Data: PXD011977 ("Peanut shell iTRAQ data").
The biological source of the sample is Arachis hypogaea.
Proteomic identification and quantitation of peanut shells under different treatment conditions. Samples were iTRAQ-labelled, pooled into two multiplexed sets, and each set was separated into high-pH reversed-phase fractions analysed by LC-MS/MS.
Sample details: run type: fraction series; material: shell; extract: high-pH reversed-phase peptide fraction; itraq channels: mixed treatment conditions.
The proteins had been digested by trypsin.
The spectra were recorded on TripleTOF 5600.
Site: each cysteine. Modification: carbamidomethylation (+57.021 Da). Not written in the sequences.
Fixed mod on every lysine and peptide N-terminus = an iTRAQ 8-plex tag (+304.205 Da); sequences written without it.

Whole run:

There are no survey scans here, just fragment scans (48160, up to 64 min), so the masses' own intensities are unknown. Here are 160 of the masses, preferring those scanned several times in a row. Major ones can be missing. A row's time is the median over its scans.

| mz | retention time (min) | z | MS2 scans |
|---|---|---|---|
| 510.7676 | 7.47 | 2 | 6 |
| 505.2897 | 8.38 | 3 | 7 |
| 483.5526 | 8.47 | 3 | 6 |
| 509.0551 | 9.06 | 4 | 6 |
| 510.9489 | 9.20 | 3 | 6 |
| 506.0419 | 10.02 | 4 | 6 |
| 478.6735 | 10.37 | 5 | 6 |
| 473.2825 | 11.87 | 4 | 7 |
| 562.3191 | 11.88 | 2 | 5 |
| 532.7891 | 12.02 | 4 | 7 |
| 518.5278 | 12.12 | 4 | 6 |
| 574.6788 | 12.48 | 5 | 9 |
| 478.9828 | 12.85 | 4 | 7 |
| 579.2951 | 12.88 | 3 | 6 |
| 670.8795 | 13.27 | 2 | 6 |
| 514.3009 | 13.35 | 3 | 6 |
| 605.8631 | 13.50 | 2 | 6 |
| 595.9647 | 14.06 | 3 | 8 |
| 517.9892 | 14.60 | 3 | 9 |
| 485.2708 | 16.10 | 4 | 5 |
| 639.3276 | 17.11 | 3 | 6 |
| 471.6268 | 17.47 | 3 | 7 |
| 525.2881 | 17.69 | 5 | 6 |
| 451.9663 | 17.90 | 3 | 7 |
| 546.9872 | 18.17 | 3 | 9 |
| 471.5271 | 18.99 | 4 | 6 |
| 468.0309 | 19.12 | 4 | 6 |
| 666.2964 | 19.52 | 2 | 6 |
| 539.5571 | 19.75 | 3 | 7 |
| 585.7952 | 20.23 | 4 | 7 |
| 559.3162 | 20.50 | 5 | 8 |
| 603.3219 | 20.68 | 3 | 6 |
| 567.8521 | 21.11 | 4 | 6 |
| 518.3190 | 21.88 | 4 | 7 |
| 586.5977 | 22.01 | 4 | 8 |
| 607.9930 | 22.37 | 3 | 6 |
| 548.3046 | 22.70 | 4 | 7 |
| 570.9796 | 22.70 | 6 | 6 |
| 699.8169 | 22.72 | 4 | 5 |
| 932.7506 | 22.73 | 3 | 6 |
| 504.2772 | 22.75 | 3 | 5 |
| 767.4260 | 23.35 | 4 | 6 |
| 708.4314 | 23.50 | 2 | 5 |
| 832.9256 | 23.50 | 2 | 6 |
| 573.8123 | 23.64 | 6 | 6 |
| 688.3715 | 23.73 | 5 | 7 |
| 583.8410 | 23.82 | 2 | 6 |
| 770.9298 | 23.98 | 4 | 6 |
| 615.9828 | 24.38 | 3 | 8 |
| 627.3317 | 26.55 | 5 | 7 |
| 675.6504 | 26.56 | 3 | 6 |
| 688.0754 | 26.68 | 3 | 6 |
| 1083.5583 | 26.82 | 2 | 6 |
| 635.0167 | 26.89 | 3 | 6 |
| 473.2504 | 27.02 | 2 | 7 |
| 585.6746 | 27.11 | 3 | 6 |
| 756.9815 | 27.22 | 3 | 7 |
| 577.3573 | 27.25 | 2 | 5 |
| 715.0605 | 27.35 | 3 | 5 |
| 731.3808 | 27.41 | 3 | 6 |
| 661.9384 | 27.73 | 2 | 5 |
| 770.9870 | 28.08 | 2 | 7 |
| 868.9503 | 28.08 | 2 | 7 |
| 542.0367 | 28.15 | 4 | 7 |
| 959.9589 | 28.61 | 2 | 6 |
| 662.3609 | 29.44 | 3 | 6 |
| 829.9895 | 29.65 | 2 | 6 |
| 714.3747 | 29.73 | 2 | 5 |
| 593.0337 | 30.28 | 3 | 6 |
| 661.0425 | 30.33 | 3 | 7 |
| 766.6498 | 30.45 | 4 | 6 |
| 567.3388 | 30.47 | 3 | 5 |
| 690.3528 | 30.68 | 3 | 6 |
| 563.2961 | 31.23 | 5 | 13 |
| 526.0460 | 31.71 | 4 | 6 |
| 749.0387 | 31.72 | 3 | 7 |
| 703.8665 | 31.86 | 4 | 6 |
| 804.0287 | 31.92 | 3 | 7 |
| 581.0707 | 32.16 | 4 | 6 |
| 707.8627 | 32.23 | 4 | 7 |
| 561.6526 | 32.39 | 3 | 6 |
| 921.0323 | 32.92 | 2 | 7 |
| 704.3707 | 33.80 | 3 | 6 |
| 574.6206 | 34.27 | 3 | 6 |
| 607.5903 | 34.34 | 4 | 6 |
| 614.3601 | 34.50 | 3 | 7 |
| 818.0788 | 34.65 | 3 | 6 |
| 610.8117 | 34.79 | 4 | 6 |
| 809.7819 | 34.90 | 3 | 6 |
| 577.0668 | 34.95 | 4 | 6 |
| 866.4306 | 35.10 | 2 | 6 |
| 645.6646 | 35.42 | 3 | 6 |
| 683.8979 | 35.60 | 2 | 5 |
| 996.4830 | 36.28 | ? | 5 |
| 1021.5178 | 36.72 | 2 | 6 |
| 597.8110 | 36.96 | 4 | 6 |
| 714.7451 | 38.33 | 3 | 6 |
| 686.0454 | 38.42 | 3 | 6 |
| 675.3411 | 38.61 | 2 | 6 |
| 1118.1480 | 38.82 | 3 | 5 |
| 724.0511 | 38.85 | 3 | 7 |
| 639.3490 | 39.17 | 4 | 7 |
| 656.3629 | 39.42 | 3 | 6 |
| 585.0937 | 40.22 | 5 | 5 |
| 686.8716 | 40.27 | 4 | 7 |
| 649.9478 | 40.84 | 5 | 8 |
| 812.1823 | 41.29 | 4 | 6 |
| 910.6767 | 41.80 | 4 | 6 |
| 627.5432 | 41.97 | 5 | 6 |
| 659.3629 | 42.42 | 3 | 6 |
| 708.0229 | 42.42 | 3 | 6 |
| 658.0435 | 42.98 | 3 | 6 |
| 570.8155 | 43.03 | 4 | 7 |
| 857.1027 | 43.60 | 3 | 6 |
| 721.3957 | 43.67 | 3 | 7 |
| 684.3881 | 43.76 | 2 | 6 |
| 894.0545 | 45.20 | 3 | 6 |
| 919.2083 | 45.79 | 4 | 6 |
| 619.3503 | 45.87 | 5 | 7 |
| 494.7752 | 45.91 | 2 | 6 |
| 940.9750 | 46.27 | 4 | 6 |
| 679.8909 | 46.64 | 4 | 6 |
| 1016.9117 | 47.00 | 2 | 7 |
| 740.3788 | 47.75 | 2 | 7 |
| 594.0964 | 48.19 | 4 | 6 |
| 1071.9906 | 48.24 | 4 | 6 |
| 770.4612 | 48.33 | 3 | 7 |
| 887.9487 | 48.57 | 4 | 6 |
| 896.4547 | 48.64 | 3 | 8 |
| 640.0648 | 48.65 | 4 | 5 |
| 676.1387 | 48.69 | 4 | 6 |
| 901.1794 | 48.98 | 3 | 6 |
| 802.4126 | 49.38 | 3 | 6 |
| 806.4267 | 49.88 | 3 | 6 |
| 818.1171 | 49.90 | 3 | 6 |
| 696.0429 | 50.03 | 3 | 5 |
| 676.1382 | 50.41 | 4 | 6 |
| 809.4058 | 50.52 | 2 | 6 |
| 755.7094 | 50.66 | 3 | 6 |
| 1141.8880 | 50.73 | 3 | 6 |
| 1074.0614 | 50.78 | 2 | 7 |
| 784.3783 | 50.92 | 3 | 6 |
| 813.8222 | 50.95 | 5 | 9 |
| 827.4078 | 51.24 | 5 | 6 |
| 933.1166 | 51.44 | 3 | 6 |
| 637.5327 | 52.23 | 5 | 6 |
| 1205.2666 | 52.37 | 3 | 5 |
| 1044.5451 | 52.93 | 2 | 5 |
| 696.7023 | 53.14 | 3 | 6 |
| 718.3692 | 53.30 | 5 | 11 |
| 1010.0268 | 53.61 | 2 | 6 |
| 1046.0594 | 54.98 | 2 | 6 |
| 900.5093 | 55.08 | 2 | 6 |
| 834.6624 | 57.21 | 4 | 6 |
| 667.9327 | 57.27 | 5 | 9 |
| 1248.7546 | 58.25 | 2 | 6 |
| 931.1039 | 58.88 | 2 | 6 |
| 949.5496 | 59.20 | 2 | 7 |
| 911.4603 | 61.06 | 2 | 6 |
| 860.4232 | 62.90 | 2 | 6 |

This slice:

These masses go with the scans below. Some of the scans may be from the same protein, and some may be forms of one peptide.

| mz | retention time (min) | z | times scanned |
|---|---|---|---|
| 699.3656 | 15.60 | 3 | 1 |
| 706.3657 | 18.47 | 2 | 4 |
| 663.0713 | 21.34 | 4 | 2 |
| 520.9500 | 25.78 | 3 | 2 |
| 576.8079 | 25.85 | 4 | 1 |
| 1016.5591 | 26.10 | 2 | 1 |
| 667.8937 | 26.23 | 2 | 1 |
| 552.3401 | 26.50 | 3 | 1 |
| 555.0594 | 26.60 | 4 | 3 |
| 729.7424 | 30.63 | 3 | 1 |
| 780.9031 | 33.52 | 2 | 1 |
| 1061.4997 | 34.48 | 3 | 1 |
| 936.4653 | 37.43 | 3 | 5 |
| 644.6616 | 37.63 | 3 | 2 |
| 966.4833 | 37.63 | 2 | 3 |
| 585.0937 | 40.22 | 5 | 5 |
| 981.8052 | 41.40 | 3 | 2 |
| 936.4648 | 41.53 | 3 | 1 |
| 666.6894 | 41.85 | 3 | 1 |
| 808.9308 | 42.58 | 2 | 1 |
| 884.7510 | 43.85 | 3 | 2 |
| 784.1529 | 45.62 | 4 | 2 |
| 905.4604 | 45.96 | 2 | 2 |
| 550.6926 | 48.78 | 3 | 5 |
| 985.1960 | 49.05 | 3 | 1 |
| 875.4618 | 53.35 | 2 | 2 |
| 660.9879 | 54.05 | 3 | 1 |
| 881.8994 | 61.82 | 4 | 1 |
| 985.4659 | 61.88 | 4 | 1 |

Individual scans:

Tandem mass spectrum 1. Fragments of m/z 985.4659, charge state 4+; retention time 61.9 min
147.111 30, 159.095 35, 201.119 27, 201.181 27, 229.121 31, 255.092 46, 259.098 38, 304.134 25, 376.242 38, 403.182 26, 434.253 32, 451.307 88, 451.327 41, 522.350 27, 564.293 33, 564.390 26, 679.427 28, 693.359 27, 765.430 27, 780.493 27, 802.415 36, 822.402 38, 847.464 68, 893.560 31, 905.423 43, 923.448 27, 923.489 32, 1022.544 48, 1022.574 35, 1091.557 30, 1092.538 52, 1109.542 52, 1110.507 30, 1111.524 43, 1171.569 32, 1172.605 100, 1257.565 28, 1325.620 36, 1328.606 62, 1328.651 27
Candidate peptides:
  EAFLDDDFALAADYYSEAINLDPNNPLLYADR, possible, 60%
Matched peaks: 434.253 b1, 847.464 y7, 1110.507 b7, 1172.605 y10

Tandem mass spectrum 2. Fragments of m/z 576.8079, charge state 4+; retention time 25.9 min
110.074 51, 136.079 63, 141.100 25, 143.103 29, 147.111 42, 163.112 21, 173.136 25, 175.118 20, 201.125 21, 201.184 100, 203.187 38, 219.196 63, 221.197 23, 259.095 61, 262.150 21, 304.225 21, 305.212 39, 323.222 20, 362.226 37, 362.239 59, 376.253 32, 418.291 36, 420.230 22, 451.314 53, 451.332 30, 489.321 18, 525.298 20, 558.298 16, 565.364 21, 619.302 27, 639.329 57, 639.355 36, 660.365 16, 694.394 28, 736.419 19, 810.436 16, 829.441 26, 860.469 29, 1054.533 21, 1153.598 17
Candidate peptides:
  GYNIQSLAVGHAEVEGLSR, probable, 90%
Matched peaks: 110.074 Imm-H, 175.118 y1, 262.150 y2, 305.212 cleaved tag, 362.239 b1, 525.298 b2, 639.329 b3, 660.365 y6, 1054.533 y10, 1153.598 y11

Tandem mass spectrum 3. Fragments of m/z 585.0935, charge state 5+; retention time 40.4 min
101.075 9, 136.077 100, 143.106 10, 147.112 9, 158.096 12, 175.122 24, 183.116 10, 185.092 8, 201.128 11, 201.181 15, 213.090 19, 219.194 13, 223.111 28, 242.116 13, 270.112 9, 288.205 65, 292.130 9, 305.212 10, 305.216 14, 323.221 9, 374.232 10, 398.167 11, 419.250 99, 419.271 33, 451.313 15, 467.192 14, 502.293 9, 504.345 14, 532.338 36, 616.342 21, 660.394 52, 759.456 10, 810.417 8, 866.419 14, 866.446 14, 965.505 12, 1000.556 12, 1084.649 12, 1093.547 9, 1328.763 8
Candidate peptides:
  NLQVTASYPDGQSYQVSYNVDLR, confident, 99%
Matched peaks: 136.077 Imm-Y, 175.122 y1, 288.205 y2, 292.130 int. YQ, 305.212 cleaved tag, 398.167 int. PDGQ, 419.250 b1, 502.293 y4, 504.345 a2, 532.338 b2, 616.342 y5, 660.394 b3, 759.456 b4, 866.446 y7, 965.505 y8, 1000.556 b7-H2O, 1093.547 y9

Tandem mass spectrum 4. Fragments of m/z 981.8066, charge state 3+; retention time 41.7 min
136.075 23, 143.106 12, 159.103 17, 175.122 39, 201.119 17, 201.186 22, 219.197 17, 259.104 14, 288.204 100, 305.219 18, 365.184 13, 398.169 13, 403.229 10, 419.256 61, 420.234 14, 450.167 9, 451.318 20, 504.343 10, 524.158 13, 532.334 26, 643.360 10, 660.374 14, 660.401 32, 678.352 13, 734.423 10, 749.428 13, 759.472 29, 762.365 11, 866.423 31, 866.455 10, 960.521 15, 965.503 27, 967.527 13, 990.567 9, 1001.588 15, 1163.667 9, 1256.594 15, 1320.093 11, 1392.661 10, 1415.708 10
Candidate peptides:
  NLQVTASYPDGQSYQVSYNVDLR, carrying a sodium ion in place of a proton (+21.982 Da) at an undetermined site, possible, 40%
Matched peaks: 136.075 Imm-Y, 175.122 y1, 288.204 y2, 403.229 y3, 419.256 b1, 504.343 a2, 532.334 b2, 643.360 b3-NH3, 660.401 b3, 759.472 b4, 762.365 y6-NH3, 866.423 y7, 965.503 y8, 1415.708 b10

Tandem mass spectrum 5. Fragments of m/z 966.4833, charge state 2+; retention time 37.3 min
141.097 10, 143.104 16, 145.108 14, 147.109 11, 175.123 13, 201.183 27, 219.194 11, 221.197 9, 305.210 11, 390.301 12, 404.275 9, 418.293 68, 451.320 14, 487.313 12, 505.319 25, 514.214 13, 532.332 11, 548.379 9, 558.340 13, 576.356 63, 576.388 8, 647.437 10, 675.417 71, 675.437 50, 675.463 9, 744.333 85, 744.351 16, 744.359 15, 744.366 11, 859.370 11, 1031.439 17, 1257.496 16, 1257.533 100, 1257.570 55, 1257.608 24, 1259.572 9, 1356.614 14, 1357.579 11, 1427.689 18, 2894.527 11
Candidate peptides:
  LSAVPETADMFYQR, probable, 90%
Matched peaks: 305.210 cleaved tag, 390.301 a1, 418.293 b1, 487.313 b2-H2O, 505.319 b2, 514.214 int. PETAD, 548.379 a3, 558.340 b3-H2O, 576.356 b3, 647.437 a4, 675.437 b4, 744.351 y5, 859.370 y6, 1031.439 y8, 1257.570 y10, 1356.614 y11, 1427.689 y12

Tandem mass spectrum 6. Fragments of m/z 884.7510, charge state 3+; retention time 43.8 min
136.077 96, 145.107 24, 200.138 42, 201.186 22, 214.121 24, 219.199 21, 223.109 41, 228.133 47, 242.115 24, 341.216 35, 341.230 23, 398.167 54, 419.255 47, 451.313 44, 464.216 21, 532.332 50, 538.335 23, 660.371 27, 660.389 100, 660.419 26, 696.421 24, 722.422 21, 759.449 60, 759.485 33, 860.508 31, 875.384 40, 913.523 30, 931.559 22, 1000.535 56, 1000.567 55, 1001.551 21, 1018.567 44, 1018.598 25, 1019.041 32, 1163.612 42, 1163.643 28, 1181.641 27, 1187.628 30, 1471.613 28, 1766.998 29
Relative to scan 3, this peptide measures about 269.20 Da lighter. Shared peaks include scan 3's b1, b2, b3 and b4.
Candidate peptides:
  NLQVTASYPDGQSYQVSYNVD, probable, 90%
Matched peaks: 136.077 Imm-Y, 341.216 int. LQV, 398.167 int. PDGQ, 419.255 b1, 532.332 b2, 660.389 b3, 759.449 b4, 860.508 b5, 913.523 b6-H2O, 931.559 b6, 1000.567 b7-H2O, 1001.551 b7-NH3, 1018.598 b7, 1163.643 b8-H2O, 1181.641 b8, 1471.613 y13

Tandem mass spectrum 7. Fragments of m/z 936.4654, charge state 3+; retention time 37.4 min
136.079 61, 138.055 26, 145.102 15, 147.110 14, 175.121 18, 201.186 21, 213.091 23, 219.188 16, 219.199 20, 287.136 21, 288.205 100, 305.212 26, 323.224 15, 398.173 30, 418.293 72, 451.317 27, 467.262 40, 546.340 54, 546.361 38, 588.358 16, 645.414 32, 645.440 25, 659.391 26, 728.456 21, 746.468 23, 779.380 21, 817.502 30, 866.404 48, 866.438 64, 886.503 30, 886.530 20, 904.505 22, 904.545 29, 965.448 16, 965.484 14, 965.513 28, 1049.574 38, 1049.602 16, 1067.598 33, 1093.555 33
Compared with scan 3, this peptide measures about 114.06 Da lighter. The peaks in common include scan 3's y1, y2, y7, y8 and y9. Shifted by that mass: that scan's b4 to 645.414 (b3 here).
Candidate peptides:
  LQVTASYPDGQSYQVSYNVDLR, confident, 99%
Matched peaks: 175.121 y1, 288.205 y2, 305.212 cleaved tag, 418.293 b1, 546.361 b2, 645.414 b3, 728.456 b4-H2O, 746.468 b4, 817.502 b5, 866.438 y7, 886.530 b6-H2O, 904.545 b6, 965.513 y8, 1049.602 b7-H2O, 1067.598 b7, 1093.555 y9

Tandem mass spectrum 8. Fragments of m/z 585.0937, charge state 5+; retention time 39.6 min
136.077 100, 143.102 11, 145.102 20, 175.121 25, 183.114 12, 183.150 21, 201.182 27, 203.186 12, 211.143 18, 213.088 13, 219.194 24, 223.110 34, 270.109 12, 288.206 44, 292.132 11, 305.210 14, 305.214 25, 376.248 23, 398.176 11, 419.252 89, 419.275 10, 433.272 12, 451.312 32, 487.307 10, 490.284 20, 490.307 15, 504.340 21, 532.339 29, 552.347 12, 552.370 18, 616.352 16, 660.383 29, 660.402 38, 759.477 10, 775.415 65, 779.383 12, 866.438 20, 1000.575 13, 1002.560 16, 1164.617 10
Same precursor as scan 3. Recurring here: that scan's b1, b2, b3, y1, y2, y5 and y7.
Candidate peptides:
  NLQVTASYPDGQSYQVSYNVDLR, probable, 90%
Matched peaks: 136.077 Imm-Y, 175.121 y1, 213.088 int. PD, 270.109 int. PDG, 288.206 y2, 292.132 int. YQ, 305.214 cleaved tag, 419.252 b1, 504.340 a2, 532.339 b2, 616.352 y5, 660.402 b3, 759.477 b4, 866.438 y7, 1000.575 b7-H2O, 1164.617 b8-NH3

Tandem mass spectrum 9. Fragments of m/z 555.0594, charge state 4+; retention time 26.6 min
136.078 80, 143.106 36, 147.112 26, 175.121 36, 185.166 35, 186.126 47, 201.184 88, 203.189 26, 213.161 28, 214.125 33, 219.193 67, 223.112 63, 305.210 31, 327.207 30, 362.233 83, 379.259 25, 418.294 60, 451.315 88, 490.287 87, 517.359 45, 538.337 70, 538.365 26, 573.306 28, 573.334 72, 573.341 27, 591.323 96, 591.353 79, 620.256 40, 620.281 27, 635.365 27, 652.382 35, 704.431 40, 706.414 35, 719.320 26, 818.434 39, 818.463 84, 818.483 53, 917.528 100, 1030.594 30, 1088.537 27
Candidate peptides:
  GQTLNVLVSYDANSK, confident, 99%
Matched peaks: 136.078 Imm-Y, 305.210 cleaved tag, 362.233 b1, 451.315 y1, 490.287 b2, 538.337 y2, 573.334 b3-H2O, 635.365 y3-NH3, 652.382 y3, 704.431 b4, 706.414 y4-NH3, 818.463 b5, 917.528 b6, 1030.594 b7, 1088.537 y7

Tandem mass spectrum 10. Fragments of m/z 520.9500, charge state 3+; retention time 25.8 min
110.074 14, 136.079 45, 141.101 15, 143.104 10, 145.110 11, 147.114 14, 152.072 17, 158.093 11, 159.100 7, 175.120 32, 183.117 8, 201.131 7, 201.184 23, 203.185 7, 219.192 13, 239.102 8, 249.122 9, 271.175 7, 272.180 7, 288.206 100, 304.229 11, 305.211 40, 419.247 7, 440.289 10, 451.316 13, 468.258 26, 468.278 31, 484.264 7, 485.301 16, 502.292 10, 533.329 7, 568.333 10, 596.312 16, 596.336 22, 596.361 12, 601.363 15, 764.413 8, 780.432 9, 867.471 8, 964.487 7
Compared with scan 3, this peptide measures about 1360.60 Da lighter. Recurring here: scan 3's y1, y2 and y4.
Candidate peptides:
  YQVSYNVDLR, probable, 90%
Matched peaks: 136.079 Imm-Y, 158.093 y1-NH3, 175.120 y1, 271.175 y2-NH3, 288.206 y2, 440.289 a1, 468.278 b1, 502.292 y4, 568.333 a2, 596.336 b2

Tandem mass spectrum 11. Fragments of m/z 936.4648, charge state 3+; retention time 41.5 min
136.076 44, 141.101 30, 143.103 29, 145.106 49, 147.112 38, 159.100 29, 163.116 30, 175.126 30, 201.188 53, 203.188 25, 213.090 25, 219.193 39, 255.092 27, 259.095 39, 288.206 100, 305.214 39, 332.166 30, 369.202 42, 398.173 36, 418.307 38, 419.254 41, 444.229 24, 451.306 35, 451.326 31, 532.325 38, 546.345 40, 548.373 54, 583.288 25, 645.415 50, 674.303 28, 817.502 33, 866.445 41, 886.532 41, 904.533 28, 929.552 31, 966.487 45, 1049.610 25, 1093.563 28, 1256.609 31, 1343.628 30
Same precursor as scan 7, but 4 min later. The peaks in common include that scan's b3, b5, b6, y2, y7 and y9.
Candidate peptides:
  LQVTASYPDGQSYQVSYNVDLR, probable, 90%
Matched peaks: 136.076 Imm-Y, 288.206 y2, 546.345 b2, 645.415 b3, 817.502 b5, 866.445 y7, 886.532 b6-H2O, 904.533 b6, 1049.610 b7-H2O, 1093.563 y9, 1256.609 y10, 1343.628 y11

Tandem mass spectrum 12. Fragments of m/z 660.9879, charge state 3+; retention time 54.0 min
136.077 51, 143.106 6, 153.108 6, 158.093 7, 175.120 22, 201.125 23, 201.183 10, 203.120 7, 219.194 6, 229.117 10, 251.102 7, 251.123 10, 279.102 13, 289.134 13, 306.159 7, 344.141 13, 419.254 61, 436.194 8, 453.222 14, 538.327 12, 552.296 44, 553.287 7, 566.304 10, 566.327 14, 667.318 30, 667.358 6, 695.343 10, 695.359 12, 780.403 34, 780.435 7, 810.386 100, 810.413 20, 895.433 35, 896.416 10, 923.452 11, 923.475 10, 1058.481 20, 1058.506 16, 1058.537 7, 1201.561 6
Candidate peptides:
  NFEDIYDLDVFMR, confident, 99%
Matched peaks: 136.077 Imm-Y, 158.093 y1-NH3, 175.120 y1, 229.117 int. DI, 289.134 y2-NH3, 306.159 y2, 344.141 int. DLD, 419.254 b1, 436.194 y3-NH3, 453.222 y3, 538.327 a2, 552.296 y4, 566.327 b2, 667.318 y5, 695.359 b3, 780.403 y6, 810.386 b4, 895.433 y7, 923.475 b5, 1058.506 y8, 1201.561 b7

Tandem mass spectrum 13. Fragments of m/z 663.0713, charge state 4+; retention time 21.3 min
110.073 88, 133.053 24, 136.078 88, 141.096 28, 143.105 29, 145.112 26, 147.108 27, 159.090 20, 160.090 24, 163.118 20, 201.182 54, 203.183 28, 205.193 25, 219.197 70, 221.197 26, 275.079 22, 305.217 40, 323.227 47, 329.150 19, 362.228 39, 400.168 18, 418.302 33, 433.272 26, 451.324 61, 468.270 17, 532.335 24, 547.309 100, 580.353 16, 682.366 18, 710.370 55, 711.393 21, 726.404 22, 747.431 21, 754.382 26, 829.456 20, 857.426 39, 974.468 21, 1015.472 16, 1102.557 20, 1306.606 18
Candidate peptides:
  GANYFICNVPGHCESGMK, probable, 90%
Matched peaks: 362.228 b1, 433.272 b2, 547.309 b3, 710.370 b4, 726.404 y4, 857.426 b5, 1015.472 y6, 1306.606 y9

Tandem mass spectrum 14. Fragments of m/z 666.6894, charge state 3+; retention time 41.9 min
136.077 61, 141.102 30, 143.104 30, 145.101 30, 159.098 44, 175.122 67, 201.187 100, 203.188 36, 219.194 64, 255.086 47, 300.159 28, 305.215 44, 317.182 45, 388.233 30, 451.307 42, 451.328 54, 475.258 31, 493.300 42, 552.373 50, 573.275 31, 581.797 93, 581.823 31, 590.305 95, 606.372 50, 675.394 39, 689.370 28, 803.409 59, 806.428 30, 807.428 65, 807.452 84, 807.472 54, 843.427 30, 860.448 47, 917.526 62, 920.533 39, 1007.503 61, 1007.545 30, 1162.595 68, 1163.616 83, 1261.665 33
Candidate peptides:
  STLSNLAFGNVMAAAAR, confident, 99%
Matched peaks: 159.098 y3^2+, 175.122 y1, 388.233 y4, 493.300 b2, 573.275 y6-NH3, 590.305 y6, 606.372 b3, 675.394 b4-H2O, 689.370 y7, 803.409 y8, 807.452 b5, 843.427 y9-NH3, 860.448 y9, 920.533 b6, 1007.503 y10

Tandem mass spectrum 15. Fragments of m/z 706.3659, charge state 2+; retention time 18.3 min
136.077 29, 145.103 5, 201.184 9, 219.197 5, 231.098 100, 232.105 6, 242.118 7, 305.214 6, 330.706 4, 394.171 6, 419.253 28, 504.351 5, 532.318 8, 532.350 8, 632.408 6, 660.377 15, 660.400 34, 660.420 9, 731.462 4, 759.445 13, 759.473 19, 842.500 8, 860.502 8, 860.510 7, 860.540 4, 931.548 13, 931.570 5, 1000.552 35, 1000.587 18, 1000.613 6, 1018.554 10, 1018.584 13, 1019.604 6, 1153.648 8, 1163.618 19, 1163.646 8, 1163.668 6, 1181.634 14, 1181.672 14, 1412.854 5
Against scan 6, the neutral mass is about 1240.51 Da lighter. The peaks in common include scan 6's b1, b3, b5, b6, b7 and b8. Shifted by that mass: scan 6's y13 to 231.098 (y2 here).
Candidate peptides:
  NLQVTASYPD, confident, 99%
Matched peaks: 136.077 Imm-Y, 231.098 y2, 305.214 cleaved tag, 419.253 b1, 504.351 a2, 532.350 b2, 632.408 a3, 660.400 b3, 759.473 b4, 842.500 b5-H2O, 860.510 b5, 931.548 b6, 1000.587 b7-H2O, 1018.584 b7, 1153.648 a8, 1163.646 b8-H2O, 1181.634 b8

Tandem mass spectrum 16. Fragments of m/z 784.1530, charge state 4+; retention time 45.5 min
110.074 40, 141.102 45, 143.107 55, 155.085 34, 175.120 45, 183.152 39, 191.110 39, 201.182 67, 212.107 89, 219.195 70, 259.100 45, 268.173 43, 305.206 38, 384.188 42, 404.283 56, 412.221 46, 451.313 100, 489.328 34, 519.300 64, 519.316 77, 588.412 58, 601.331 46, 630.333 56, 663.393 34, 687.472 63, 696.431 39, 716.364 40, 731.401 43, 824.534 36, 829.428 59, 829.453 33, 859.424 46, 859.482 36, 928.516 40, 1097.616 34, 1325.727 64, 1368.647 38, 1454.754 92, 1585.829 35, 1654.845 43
Candidate peptides:
  VDPDQFTNFVIPNLSEESTGSTK, probable, 90%
Matched peaks: 268.173 y2-NH3^2+, 404.283 b1, 451.313 y1, 519.316 b2, 696.431 y4, 731.401 b4, 1368.647 b9

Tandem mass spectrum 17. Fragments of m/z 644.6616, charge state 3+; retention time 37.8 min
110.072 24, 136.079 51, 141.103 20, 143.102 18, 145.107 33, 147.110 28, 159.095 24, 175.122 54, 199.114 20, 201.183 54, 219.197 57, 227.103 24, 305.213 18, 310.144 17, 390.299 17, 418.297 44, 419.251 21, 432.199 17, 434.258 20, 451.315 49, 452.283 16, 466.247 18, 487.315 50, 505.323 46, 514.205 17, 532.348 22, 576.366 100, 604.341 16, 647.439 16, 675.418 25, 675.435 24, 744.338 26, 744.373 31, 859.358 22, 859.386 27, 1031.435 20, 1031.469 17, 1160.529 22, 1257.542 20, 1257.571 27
Same neutral mass as scan 5, in a different charge state and at about the same time. Shared peaks include that scan's b1, b2, b3, b4, y5, y6 and y10.
Candidate peptides:
  LSAVPETADMFYQR, confident, 99%
Matched peaks: 136.079 Imm-Y, 175.122 y1, 227.103 int. PE, 305.213 cleaved tag, 390.299 a1, 418.297 b1, 466.247 y3, 487.315 b2-H2O, 505.323 b2, 576.366 b3, 647.439 a4, 675.435 b4, 744.338 y5, 859.386 y6, 1031.469 y8, 1257.571 y10

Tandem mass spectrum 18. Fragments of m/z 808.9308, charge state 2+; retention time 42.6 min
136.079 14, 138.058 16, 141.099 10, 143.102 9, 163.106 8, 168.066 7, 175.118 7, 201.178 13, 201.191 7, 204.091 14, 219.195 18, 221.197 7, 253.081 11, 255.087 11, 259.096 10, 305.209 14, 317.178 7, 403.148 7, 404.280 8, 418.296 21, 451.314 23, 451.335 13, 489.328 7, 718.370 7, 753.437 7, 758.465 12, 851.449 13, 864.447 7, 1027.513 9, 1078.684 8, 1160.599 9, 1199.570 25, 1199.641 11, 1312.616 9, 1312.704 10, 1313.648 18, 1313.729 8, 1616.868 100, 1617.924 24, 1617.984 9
Candidate peptides:
  LATYFPSINMR, confident, 99%
Matched peaks: 175.118 y1, 305.209 cleaved tag, 418.296 b1, 489.328 b2, 753.437 b4, 864.447 y7, 1027.513 y8, 1199.570 y10, 1616.868 precursor

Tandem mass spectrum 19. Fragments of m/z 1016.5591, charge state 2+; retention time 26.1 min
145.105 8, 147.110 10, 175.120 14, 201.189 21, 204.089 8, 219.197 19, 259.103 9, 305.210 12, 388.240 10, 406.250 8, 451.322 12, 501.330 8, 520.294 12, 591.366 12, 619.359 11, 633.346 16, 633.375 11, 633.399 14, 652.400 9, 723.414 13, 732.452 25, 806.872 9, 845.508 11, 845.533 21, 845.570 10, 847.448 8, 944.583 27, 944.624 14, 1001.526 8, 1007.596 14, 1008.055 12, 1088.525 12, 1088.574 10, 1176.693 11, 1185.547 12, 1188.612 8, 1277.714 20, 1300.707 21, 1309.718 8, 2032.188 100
Candidate peptides:
  TLNVLVSYDANSK, confident, 99%
Matched peaks: 451.322 y1, 501.330 b2-H2O, 633.399 b3, 652.400 y3, 732.452 b4, 845.533 b5, 944.624 b6, 1001.526 y6, 1007.596 precursor-H2O^2+, 1008.055 precursor-NH3^2+, 1088.574 y7, 1176.693 b8-H2O, 1300.707 y9, 1309.718 b9

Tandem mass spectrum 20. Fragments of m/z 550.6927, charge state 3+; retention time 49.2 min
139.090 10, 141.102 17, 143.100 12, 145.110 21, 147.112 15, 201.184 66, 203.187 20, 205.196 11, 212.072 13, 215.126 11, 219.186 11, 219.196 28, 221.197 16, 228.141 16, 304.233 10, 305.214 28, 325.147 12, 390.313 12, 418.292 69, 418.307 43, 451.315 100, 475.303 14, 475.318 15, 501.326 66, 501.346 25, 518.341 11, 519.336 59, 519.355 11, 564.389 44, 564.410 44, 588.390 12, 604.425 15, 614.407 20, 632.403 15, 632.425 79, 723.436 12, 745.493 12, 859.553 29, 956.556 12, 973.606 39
Candidate peptides:
  LTIINNLLK, confident, 99%
Matched peaks: 305.214 cleaved tag, 418.292 b1, 451.315 y1, 501.326 b2-H2O, 519.336 b2, 564.410 y2, 604.425 a3, 614.407 b3-H2O, 632.425 b3, 859.553 b5, 956.556 b6-NH3, 973.606 b6

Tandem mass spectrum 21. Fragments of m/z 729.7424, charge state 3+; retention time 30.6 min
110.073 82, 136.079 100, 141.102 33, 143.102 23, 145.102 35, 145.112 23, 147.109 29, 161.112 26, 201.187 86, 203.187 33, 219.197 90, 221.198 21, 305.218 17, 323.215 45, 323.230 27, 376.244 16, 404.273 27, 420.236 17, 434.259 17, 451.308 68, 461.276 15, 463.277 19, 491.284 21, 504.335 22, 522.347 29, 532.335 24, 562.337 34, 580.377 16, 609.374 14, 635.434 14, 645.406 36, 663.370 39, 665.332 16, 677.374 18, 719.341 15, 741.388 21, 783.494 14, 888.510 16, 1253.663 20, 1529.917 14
Candidate peptides:
  WATPQLHDIDALAK, confident, 99%
Matched peaks: 110.073 Imm-H, 451.308 y1, 491.284 b1, 522.347 y2, 562.337 b2, 635.434 y3, 663.370 b3, 741.388 b10^2+, 1253.663 b8

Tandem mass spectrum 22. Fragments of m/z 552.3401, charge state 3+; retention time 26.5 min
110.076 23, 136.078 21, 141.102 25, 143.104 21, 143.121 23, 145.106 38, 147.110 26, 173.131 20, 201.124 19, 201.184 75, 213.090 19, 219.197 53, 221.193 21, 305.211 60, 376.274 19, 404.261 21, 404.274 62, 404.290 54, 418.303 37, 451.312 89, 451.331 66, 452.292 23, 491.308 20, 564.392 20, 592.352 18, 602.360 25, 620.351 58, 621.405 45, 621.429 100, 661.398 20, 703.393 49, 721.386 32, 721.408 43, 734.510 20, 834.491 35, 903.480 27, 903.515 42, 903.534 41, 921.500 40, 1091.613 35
Candidate peptides:
  VSETLSLGLK, confident, 99%
Matched peaks: 305.211 cleaved tag, 404.274 b1, 451.312 y1, 491.308 b2, 564.392 y2, 592.352 a3, 620.351 b3, 621.429 y3, 703.393 b4-H2O, 721.408 b4, 734.510 y4, 834.491 b5, 903.515 b6-H2O, 921.500 b6, 1091.613 b8

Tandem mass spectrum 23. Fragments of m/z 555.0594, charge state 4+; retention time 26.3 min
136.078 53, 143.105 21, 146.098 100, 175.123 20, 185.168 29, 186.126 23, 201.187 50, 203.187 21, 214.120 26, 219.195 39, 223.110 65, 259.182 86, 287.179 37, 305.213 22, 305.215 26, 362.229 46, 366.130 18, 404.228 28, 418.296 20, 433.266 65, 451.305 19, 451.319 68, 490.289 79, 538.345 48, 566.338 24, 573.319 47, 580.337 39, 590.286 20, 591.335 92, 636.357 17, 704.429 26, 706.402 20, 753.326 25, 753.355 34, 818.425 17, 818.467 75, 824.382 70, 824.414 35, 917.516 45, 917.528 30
Same precursor as scan 9 and at about the same time. The peaks in common include that scan's b1, b2, b4, b5, b6, y1 and y2.
Candidate peptides:
  GQTLNVLVSYDANSK, confident, 99%
Matched peaks: 136.078 Imm-Y, 305.213 cleaved tag, 362.229 b1, 451.319 y1, 490.289 b2, 538.345 y2, 573.319 b3-H2O, 591.335 b3, 704.429 b4, 706.402 y4-NH3, 818.467 b5, 917.528 b6

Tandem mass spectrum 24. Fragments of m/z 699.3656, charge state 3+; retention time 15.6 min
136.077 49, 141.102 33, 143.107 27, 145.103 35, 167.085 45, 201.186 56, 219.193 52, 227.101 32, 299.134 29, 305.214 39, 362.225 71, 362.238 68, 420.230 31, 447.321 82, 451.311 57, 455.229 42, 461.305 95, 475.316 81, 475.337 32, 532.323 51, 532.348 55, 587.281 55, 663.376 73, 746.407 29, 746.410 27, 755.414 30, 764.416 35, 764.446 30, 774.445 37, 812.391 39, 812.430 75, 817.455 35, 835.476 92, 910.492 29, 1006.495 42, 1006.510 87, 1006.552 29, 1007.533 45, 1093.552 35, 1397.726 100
Candidate peptides:
  GVAMTAPSAPPPQPPMSR, probable, 90%
Matched peaks: 305.214 cleaved tag, 362.238 b1, 455.229 y8^2+, 461.305 b2, 532.348 b3, 663.376 b4, 746.410 b5-H2O, 764.416 b5, 817.455 b6-H2O, 835.476 b6, 1006.510 y9

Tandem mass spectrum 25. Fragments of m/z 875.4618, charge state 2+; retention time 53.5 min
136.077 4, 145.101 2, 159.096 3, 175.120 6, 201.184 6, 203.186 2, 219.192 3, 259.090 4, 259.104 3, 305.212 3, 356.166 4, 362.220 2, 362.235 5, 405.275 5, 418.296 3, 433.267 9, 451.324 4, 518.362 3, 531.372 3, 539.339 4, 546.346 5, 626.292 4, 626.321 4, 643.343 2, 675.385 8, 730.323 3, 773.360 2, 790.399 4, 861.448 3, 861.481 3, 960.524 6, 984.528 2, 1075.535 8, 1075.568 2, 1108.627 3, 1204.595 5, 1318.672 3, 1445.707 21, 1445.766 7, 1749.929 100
Candidate peptides:
  GALEWVFPNWAR, confident, 99%
Matched peaks: 175.120 y1, 305.212 cleaved tag, 362.235 b1, 405.275 a2, 433.267 b2, 518.362 a3, 546.346 b3, 626.292 y5-NH3, 643.343 y5, 675.385 b4, 773.360 y6-NH3, 790.399 y6, 861.481 b5, 1075.535 y8, 1204.595 y9, 1749.929 precursor

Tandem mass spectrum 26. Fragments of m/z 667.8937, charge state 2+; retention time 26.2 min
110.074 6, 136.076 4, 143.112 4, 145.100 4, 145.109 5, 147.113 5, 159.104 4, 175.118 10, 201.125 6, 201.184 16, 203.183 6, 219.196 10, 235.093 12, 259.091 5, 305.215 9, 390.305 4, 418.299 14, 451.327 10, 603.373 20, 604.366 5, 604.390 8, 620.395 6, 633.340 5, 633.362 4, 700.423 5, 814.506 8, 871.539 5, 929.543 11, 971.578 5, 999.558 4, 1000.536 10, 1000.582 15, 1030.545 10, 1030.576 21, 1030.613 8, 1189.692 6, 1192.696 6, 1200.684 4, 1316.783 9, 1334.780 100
Candidate peptides:
  TTIANLIER, probable, 90%
Matched peaks: 175.118 y1, 305.215 cleaved tag, 620.395 b3, 929.543 y8

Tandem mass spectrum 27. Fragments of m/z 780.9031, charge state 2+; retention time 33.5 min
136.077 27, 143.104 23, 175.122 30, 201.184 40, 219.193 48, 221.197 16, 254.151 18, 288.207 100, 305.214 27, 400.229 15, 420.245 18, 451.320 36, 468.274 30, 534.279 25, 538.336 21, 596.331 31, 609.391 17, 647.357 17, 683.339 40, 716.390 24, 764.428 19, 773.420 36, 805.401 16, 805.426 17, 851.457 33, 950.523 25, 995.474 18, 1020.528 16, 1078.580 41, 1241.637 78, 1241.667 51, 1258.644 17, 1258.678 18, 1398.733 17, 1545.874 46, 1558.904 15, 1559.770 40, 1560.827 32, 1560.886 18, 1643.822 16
The same neutral mass as scan 10, at another charge, but 8 min later. The peaks in common include scan 10's b1, b2, y1 and y2.
Candidate peptides:
  YQVSYNVDLR, probable, 90%
Matched peaks: 136.077 Imm-Y, 175.122 y1, 288.207 y2, 305.214 cleaved tag, 468.274 b1, 596.331 b2, 764.428 b4-H2O, 1560.827 precursor

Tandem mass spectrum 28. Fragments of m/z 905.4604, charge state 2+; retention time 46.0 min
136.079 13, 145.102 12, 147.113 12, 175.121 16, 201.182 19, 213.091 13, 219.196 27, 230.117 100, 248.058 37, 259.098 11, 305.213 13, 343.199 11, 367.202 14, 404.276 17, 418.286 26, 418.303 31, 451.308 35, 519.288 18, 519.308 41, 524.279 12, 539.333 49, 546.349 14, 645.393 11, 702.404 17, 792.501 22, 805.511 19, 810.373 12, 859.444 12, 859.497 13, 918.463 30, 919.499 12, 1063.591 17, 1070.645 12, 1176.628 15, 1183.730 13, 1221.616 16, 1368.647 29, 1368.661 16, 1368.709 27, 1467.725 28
Relative to scan 16, the neutral mass is about 1323.68 Da lighter. Shared peaks include that scan's b1, b2 and b9.
Candidate peptides:
  VDPDQFTNFVIPN, confident, 99%
Matched peaks: 213.091 y2-NH3, 230.117 y2, 305.213 cleaved tag, 343.199 y3, 404.276 b1, 519.308 b2, 859.444 b5, 1221.616 b8, 1368.661 b9, 1467.725 b10

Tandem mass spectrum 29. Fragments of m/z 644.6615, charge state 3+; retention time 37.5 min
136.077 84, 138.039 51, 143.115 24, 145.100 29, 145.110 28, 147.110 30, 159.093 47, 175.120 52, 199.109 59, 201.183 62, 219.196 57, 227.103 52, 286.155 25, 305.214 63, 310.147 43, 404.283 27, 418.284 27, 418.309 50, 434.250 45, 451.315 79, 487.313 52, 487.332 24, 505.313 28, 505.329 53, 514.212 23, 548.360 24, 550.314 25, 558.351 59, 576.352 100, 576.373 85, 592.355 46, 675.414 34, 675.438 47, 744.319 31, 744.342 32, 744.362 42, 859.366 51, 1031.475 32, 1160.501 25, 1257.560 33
Same precursor as scan 17 and at about the same time. The peaks in common include that scan's b2, b3, b4, y1, y5, y6, y8 and y10.
Candidate peptides:
  LSAVPETADMFYQR, confident, 99%
Matched peaks: 136.077 Imm-Y, 175.120 y1, 286.155 y2-NH3, 305.214 cleaved tag, 487.313 b2-H2O, 505.329 b2, 514.212 int. PETAD, 548.360 a3, 558.351 b3-H2O, 576.373 b3, 675.438 b4, 744.342 y5, 859.366 y6, 1031.475 y8, 1160.501 y9, 1257.560 y10

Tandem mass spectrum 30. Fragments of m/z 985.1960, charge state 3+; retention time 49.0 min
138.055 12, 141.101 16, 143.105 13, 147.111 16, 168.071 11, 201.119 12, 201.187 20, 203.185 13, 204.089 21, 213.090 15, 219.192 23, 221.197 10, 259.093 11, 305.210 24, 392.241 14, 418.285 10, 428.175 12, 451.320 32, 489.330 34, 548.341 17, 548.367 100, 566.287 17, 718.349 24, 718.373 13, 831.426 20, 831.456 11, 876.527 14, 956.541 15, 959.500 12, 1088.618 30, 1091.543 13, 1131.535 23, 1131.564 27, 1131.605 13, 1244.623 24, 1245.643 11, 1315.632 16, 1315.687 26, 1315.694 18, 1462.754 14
Candidate peptides:
  SPNDIGADGIAFFIAAPDSQIPK as its M+1 isotope, probable, 90%
Matched peaks: 392.241 b1, 451.320 y1, 548.367 y2, 718.373 b4, 831.456 b5, 959.500 b7, 1088.618 y7, 1131.564 b9, 1244.623 b10, 1315.687 b11, 1462.754 b12

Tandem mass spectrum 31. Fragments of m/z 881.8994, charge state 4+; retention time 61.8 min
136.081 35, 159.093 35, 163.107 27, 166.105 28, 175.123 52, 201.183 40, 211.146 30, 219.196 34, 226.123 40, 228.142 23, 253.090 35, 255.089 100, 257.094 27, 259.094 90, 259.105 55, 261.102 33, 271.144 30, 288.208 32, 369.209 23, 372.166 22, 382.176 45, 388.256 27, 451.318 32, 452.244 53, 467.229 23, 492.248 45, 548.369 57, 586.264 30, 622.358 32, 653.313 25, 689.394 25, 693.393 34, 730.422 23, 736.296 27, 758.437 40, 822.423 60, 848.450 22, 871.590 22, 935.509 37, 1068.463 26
Candidate peptides:
  M[+15.9949]GIAELMEDDVQFVMLGSGNPAYEDWMR, probable, 90%
Matched peaks: 159.093 Imm-W, 452.244 b1, 492.248 y3, 622.358 b3, 693.393 b4, 736.296 y5, 822.423 b5, 935.509 b6

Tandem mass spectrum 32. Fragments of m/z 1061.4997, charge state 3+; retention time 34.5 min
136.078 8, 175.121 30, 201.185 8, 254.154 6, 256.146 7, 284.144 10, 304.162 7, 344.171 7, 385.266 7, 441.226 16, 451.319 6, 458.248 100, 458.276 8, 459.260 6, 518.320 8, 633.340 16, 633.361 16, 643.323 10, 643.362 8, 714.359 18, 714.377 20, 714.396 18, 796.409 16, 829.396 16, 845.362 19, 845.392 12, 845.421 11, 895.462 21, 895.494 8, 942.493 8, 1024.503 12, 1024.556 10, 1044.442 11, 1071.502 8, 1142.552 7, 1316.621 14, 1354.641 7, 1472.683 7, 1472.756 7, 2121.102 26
Candidate peptides:
  NVDYVEGSGEDAGLGVSSAELDAPLEER, probable, 90%
Matched peaks: 136.078 Imm-Y, 175.121 y1, 304.162 y2, 518.320 b2, 633.361 b3, 714.377 y6, 796.409 b4, 829.396 y7, 895.494 b5, 942.493 y8, 1071.502 y22-NH3^2+, 1142.552 y10, 1316.621 y12, 1354.641 b10

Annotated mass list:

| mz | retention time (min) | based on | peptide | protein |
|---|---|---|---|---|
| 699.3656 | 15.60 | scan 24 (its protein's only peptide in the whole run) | GVAMTAPSAPPPQPPMSR | Protein PLANT CADMIUM RESISTANCE (A0A444ZUF3) (rests on one peptide) |
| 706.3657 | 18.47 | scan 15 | NLQVTASYPD | Alpha-methyl-mannoside-specific lectin (Q70DJ5) |
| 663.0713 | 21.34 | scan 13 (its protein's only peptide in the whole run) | GANYFICNVPGHCESGMK | Basic blue protein (A0A445BSR0) (rests on one peptide) |
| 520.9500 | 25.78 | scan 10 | YQVSYNVDLR | Alpha-methyl-mannoside-specific lectin (Q70DJ5) |
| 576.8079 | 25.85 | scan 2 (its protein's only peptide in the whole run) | GYNIQSLAVGHAEVEGLSR | ACT domain-containing protein (A0A445DN93) (rests on one peptide) |
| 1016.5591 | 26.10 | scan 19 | TLNVLVSYDANSK | Alpha-methyl-mannoside-specific lectin (Q70DJ5) |
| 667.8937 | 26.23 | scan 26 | TTIANLIER | ABC transporter B family member (A0A445AZ78) |
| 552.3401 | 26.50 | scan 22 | VSETLSLGLK | ABC transporter B family member (A0A445AZ78) |
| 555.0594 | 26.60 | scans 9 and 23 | GQTLNVLVSYDANSK | Alpha-methyl-mannoside-specific lectin (Q70DJ5) |
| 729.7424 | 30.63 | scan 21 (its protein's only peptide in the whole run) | WATPQLHDIDALAK | Protein kinase domain-containing protein (A0A445ACU4) (rests on one peptide) |
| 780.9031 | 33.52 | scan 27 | YQVSYNVDLR | Alpha-methyl-mannoside-specific lectin (Q70DJ5) |
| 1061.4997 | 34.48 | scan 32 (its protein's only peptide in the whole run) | NVDYVEGSGEDAGLGVSSAELDAPLEER | RCK N-terminal domain-containing protein (A0A445DDG4) (rests on one peptide) |
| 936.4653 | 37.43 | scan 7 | LQVTASYPDGQSYQVSYNVDLR | Alpha-methyl-mannoside-specific lectin (Q70DJ5) |
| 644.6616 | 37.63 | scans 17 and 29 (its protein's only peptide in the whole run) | LSAVPETADMFYQR | Tetraspanin-3 (A0A444Y864) (rests on one peptide) |
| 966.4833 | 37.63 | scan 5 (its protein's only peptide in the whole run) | LSAVPETADMFYQR | Tetraspanin-3 (A0A444Y864) (rests on one peptide) |
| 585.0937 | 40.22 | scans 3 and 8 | NLQVTASYPDGQSYQVSYNVDLR | Alpha-methyl-mannoside-specific lectin (Q70DJ5) |
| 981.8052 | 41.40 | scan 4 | NLQVTASYPDGQSYQVSYNVDLR plus a sodium ion in place of a proton (+21.982 Da), site not determined (only a guess) | Alpha-methyl-mannoside-specific lectin (Q70DJ5), if the peptide is right |
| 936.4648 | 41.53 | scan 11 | LQVTASYPDGQSYQVSYNVDLR | Alpha-methyl-mannoside-specific lectin (Q70DJ5) |
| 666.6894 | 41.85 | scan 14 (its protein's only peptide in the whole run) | STLSNLAFGNVMAAAAR | Thioredoxin domain-containing protein (A0A445B7W4) (rests on one peptide) |
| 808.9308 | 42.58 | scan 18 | LATYFPSINMR | O-fucosyltransferase family protein (A0A444XBP1) |
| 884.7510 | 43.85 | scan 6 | NLQVTASYPDGQSYQVSYNVD | Alpha-methyl-mannoside-specific lectin (Q70DJ5) |
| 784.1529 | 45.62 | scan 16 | VDPDQFTNFVIPNLSEESTGSTK | TBCC domain-containing protein 1 (A0A445CL94) |
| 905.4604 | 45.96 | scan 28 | VDPDQFTNFVIPN | TBCC domain-containing protein 1 (A0A445CL94) |
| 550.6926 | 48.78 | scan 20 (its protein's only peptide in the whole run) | LTIINNLLK | ACT domain-containing protein ACR (A0A445BEA7) (rests on one peptide) |
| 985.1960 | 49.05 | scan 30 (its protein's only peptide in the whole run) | SPNDIGADGIAFFIAAPDSQIPK as its M+1 isotope | Mannose/glucose-binding lectin (B4UWC8) (rests on one peptide) |
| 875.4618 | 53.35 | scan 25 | GALEWVFPNWAR | Starch synthase, chloroplastic/amyloplastic (A0A445BSC4) |
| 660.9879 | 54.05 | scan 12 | NFEDIYDLDVFMR | O-fucosyltransferase family protein (A0A444XBP1) |
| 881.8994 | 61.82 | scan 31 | M[+15.9949]GIAELMEDDVQFVMLGSGNPAYEDWMR | Starch synthase, chloroplastic/amyloplastic (A0A445BSC4) |
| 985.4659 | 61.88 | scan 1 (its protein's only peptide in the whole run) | EAFLDDDFALAADYYSEAINLDPNNPLLYADR (uncertain) | Protein SGT1 homolog (A0A444Z8H5), if the peptide is right (rests on one peptide) |

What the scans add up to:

- Scans 3, 6, 7, 8, 9, 10, 11, 15, 19, 23 and 27: 7 peptides of Alpha-methyl-mannoside-specific lectin (Q70DJ5). These scans cover residues 195-232 of its 280 residues. Scan 4 may belong here too.
- Scans 12 and 18: 2 peptides of O-fucosyltransferase family protein (Ahy_B09g094593, A0A444XBP1). These scans cover residues 133-145 and 196-206 of its 442 residues.
- Scans 16 and 28: 2 peptides of TBCC domain-containing protein 1 (Ahy_A06g026663, A0A445CL94). These scans cover residues 466-488 of its 556 residues.
- Scans 22 and 26: 2 peptides of ABC transporter B family member (Ahy_B01g056619, A0A445AZ78). These scans cover residues 275-284 and 427-435 of its 633 residues.
- Scans 25 and 31: 2 peptides of Starch synthase, chloroplastic/amyloplastic (Ahy_A08g038001, A0A445BSC4). These scans cover residues 337-348 and 470-497 of its 850 residues.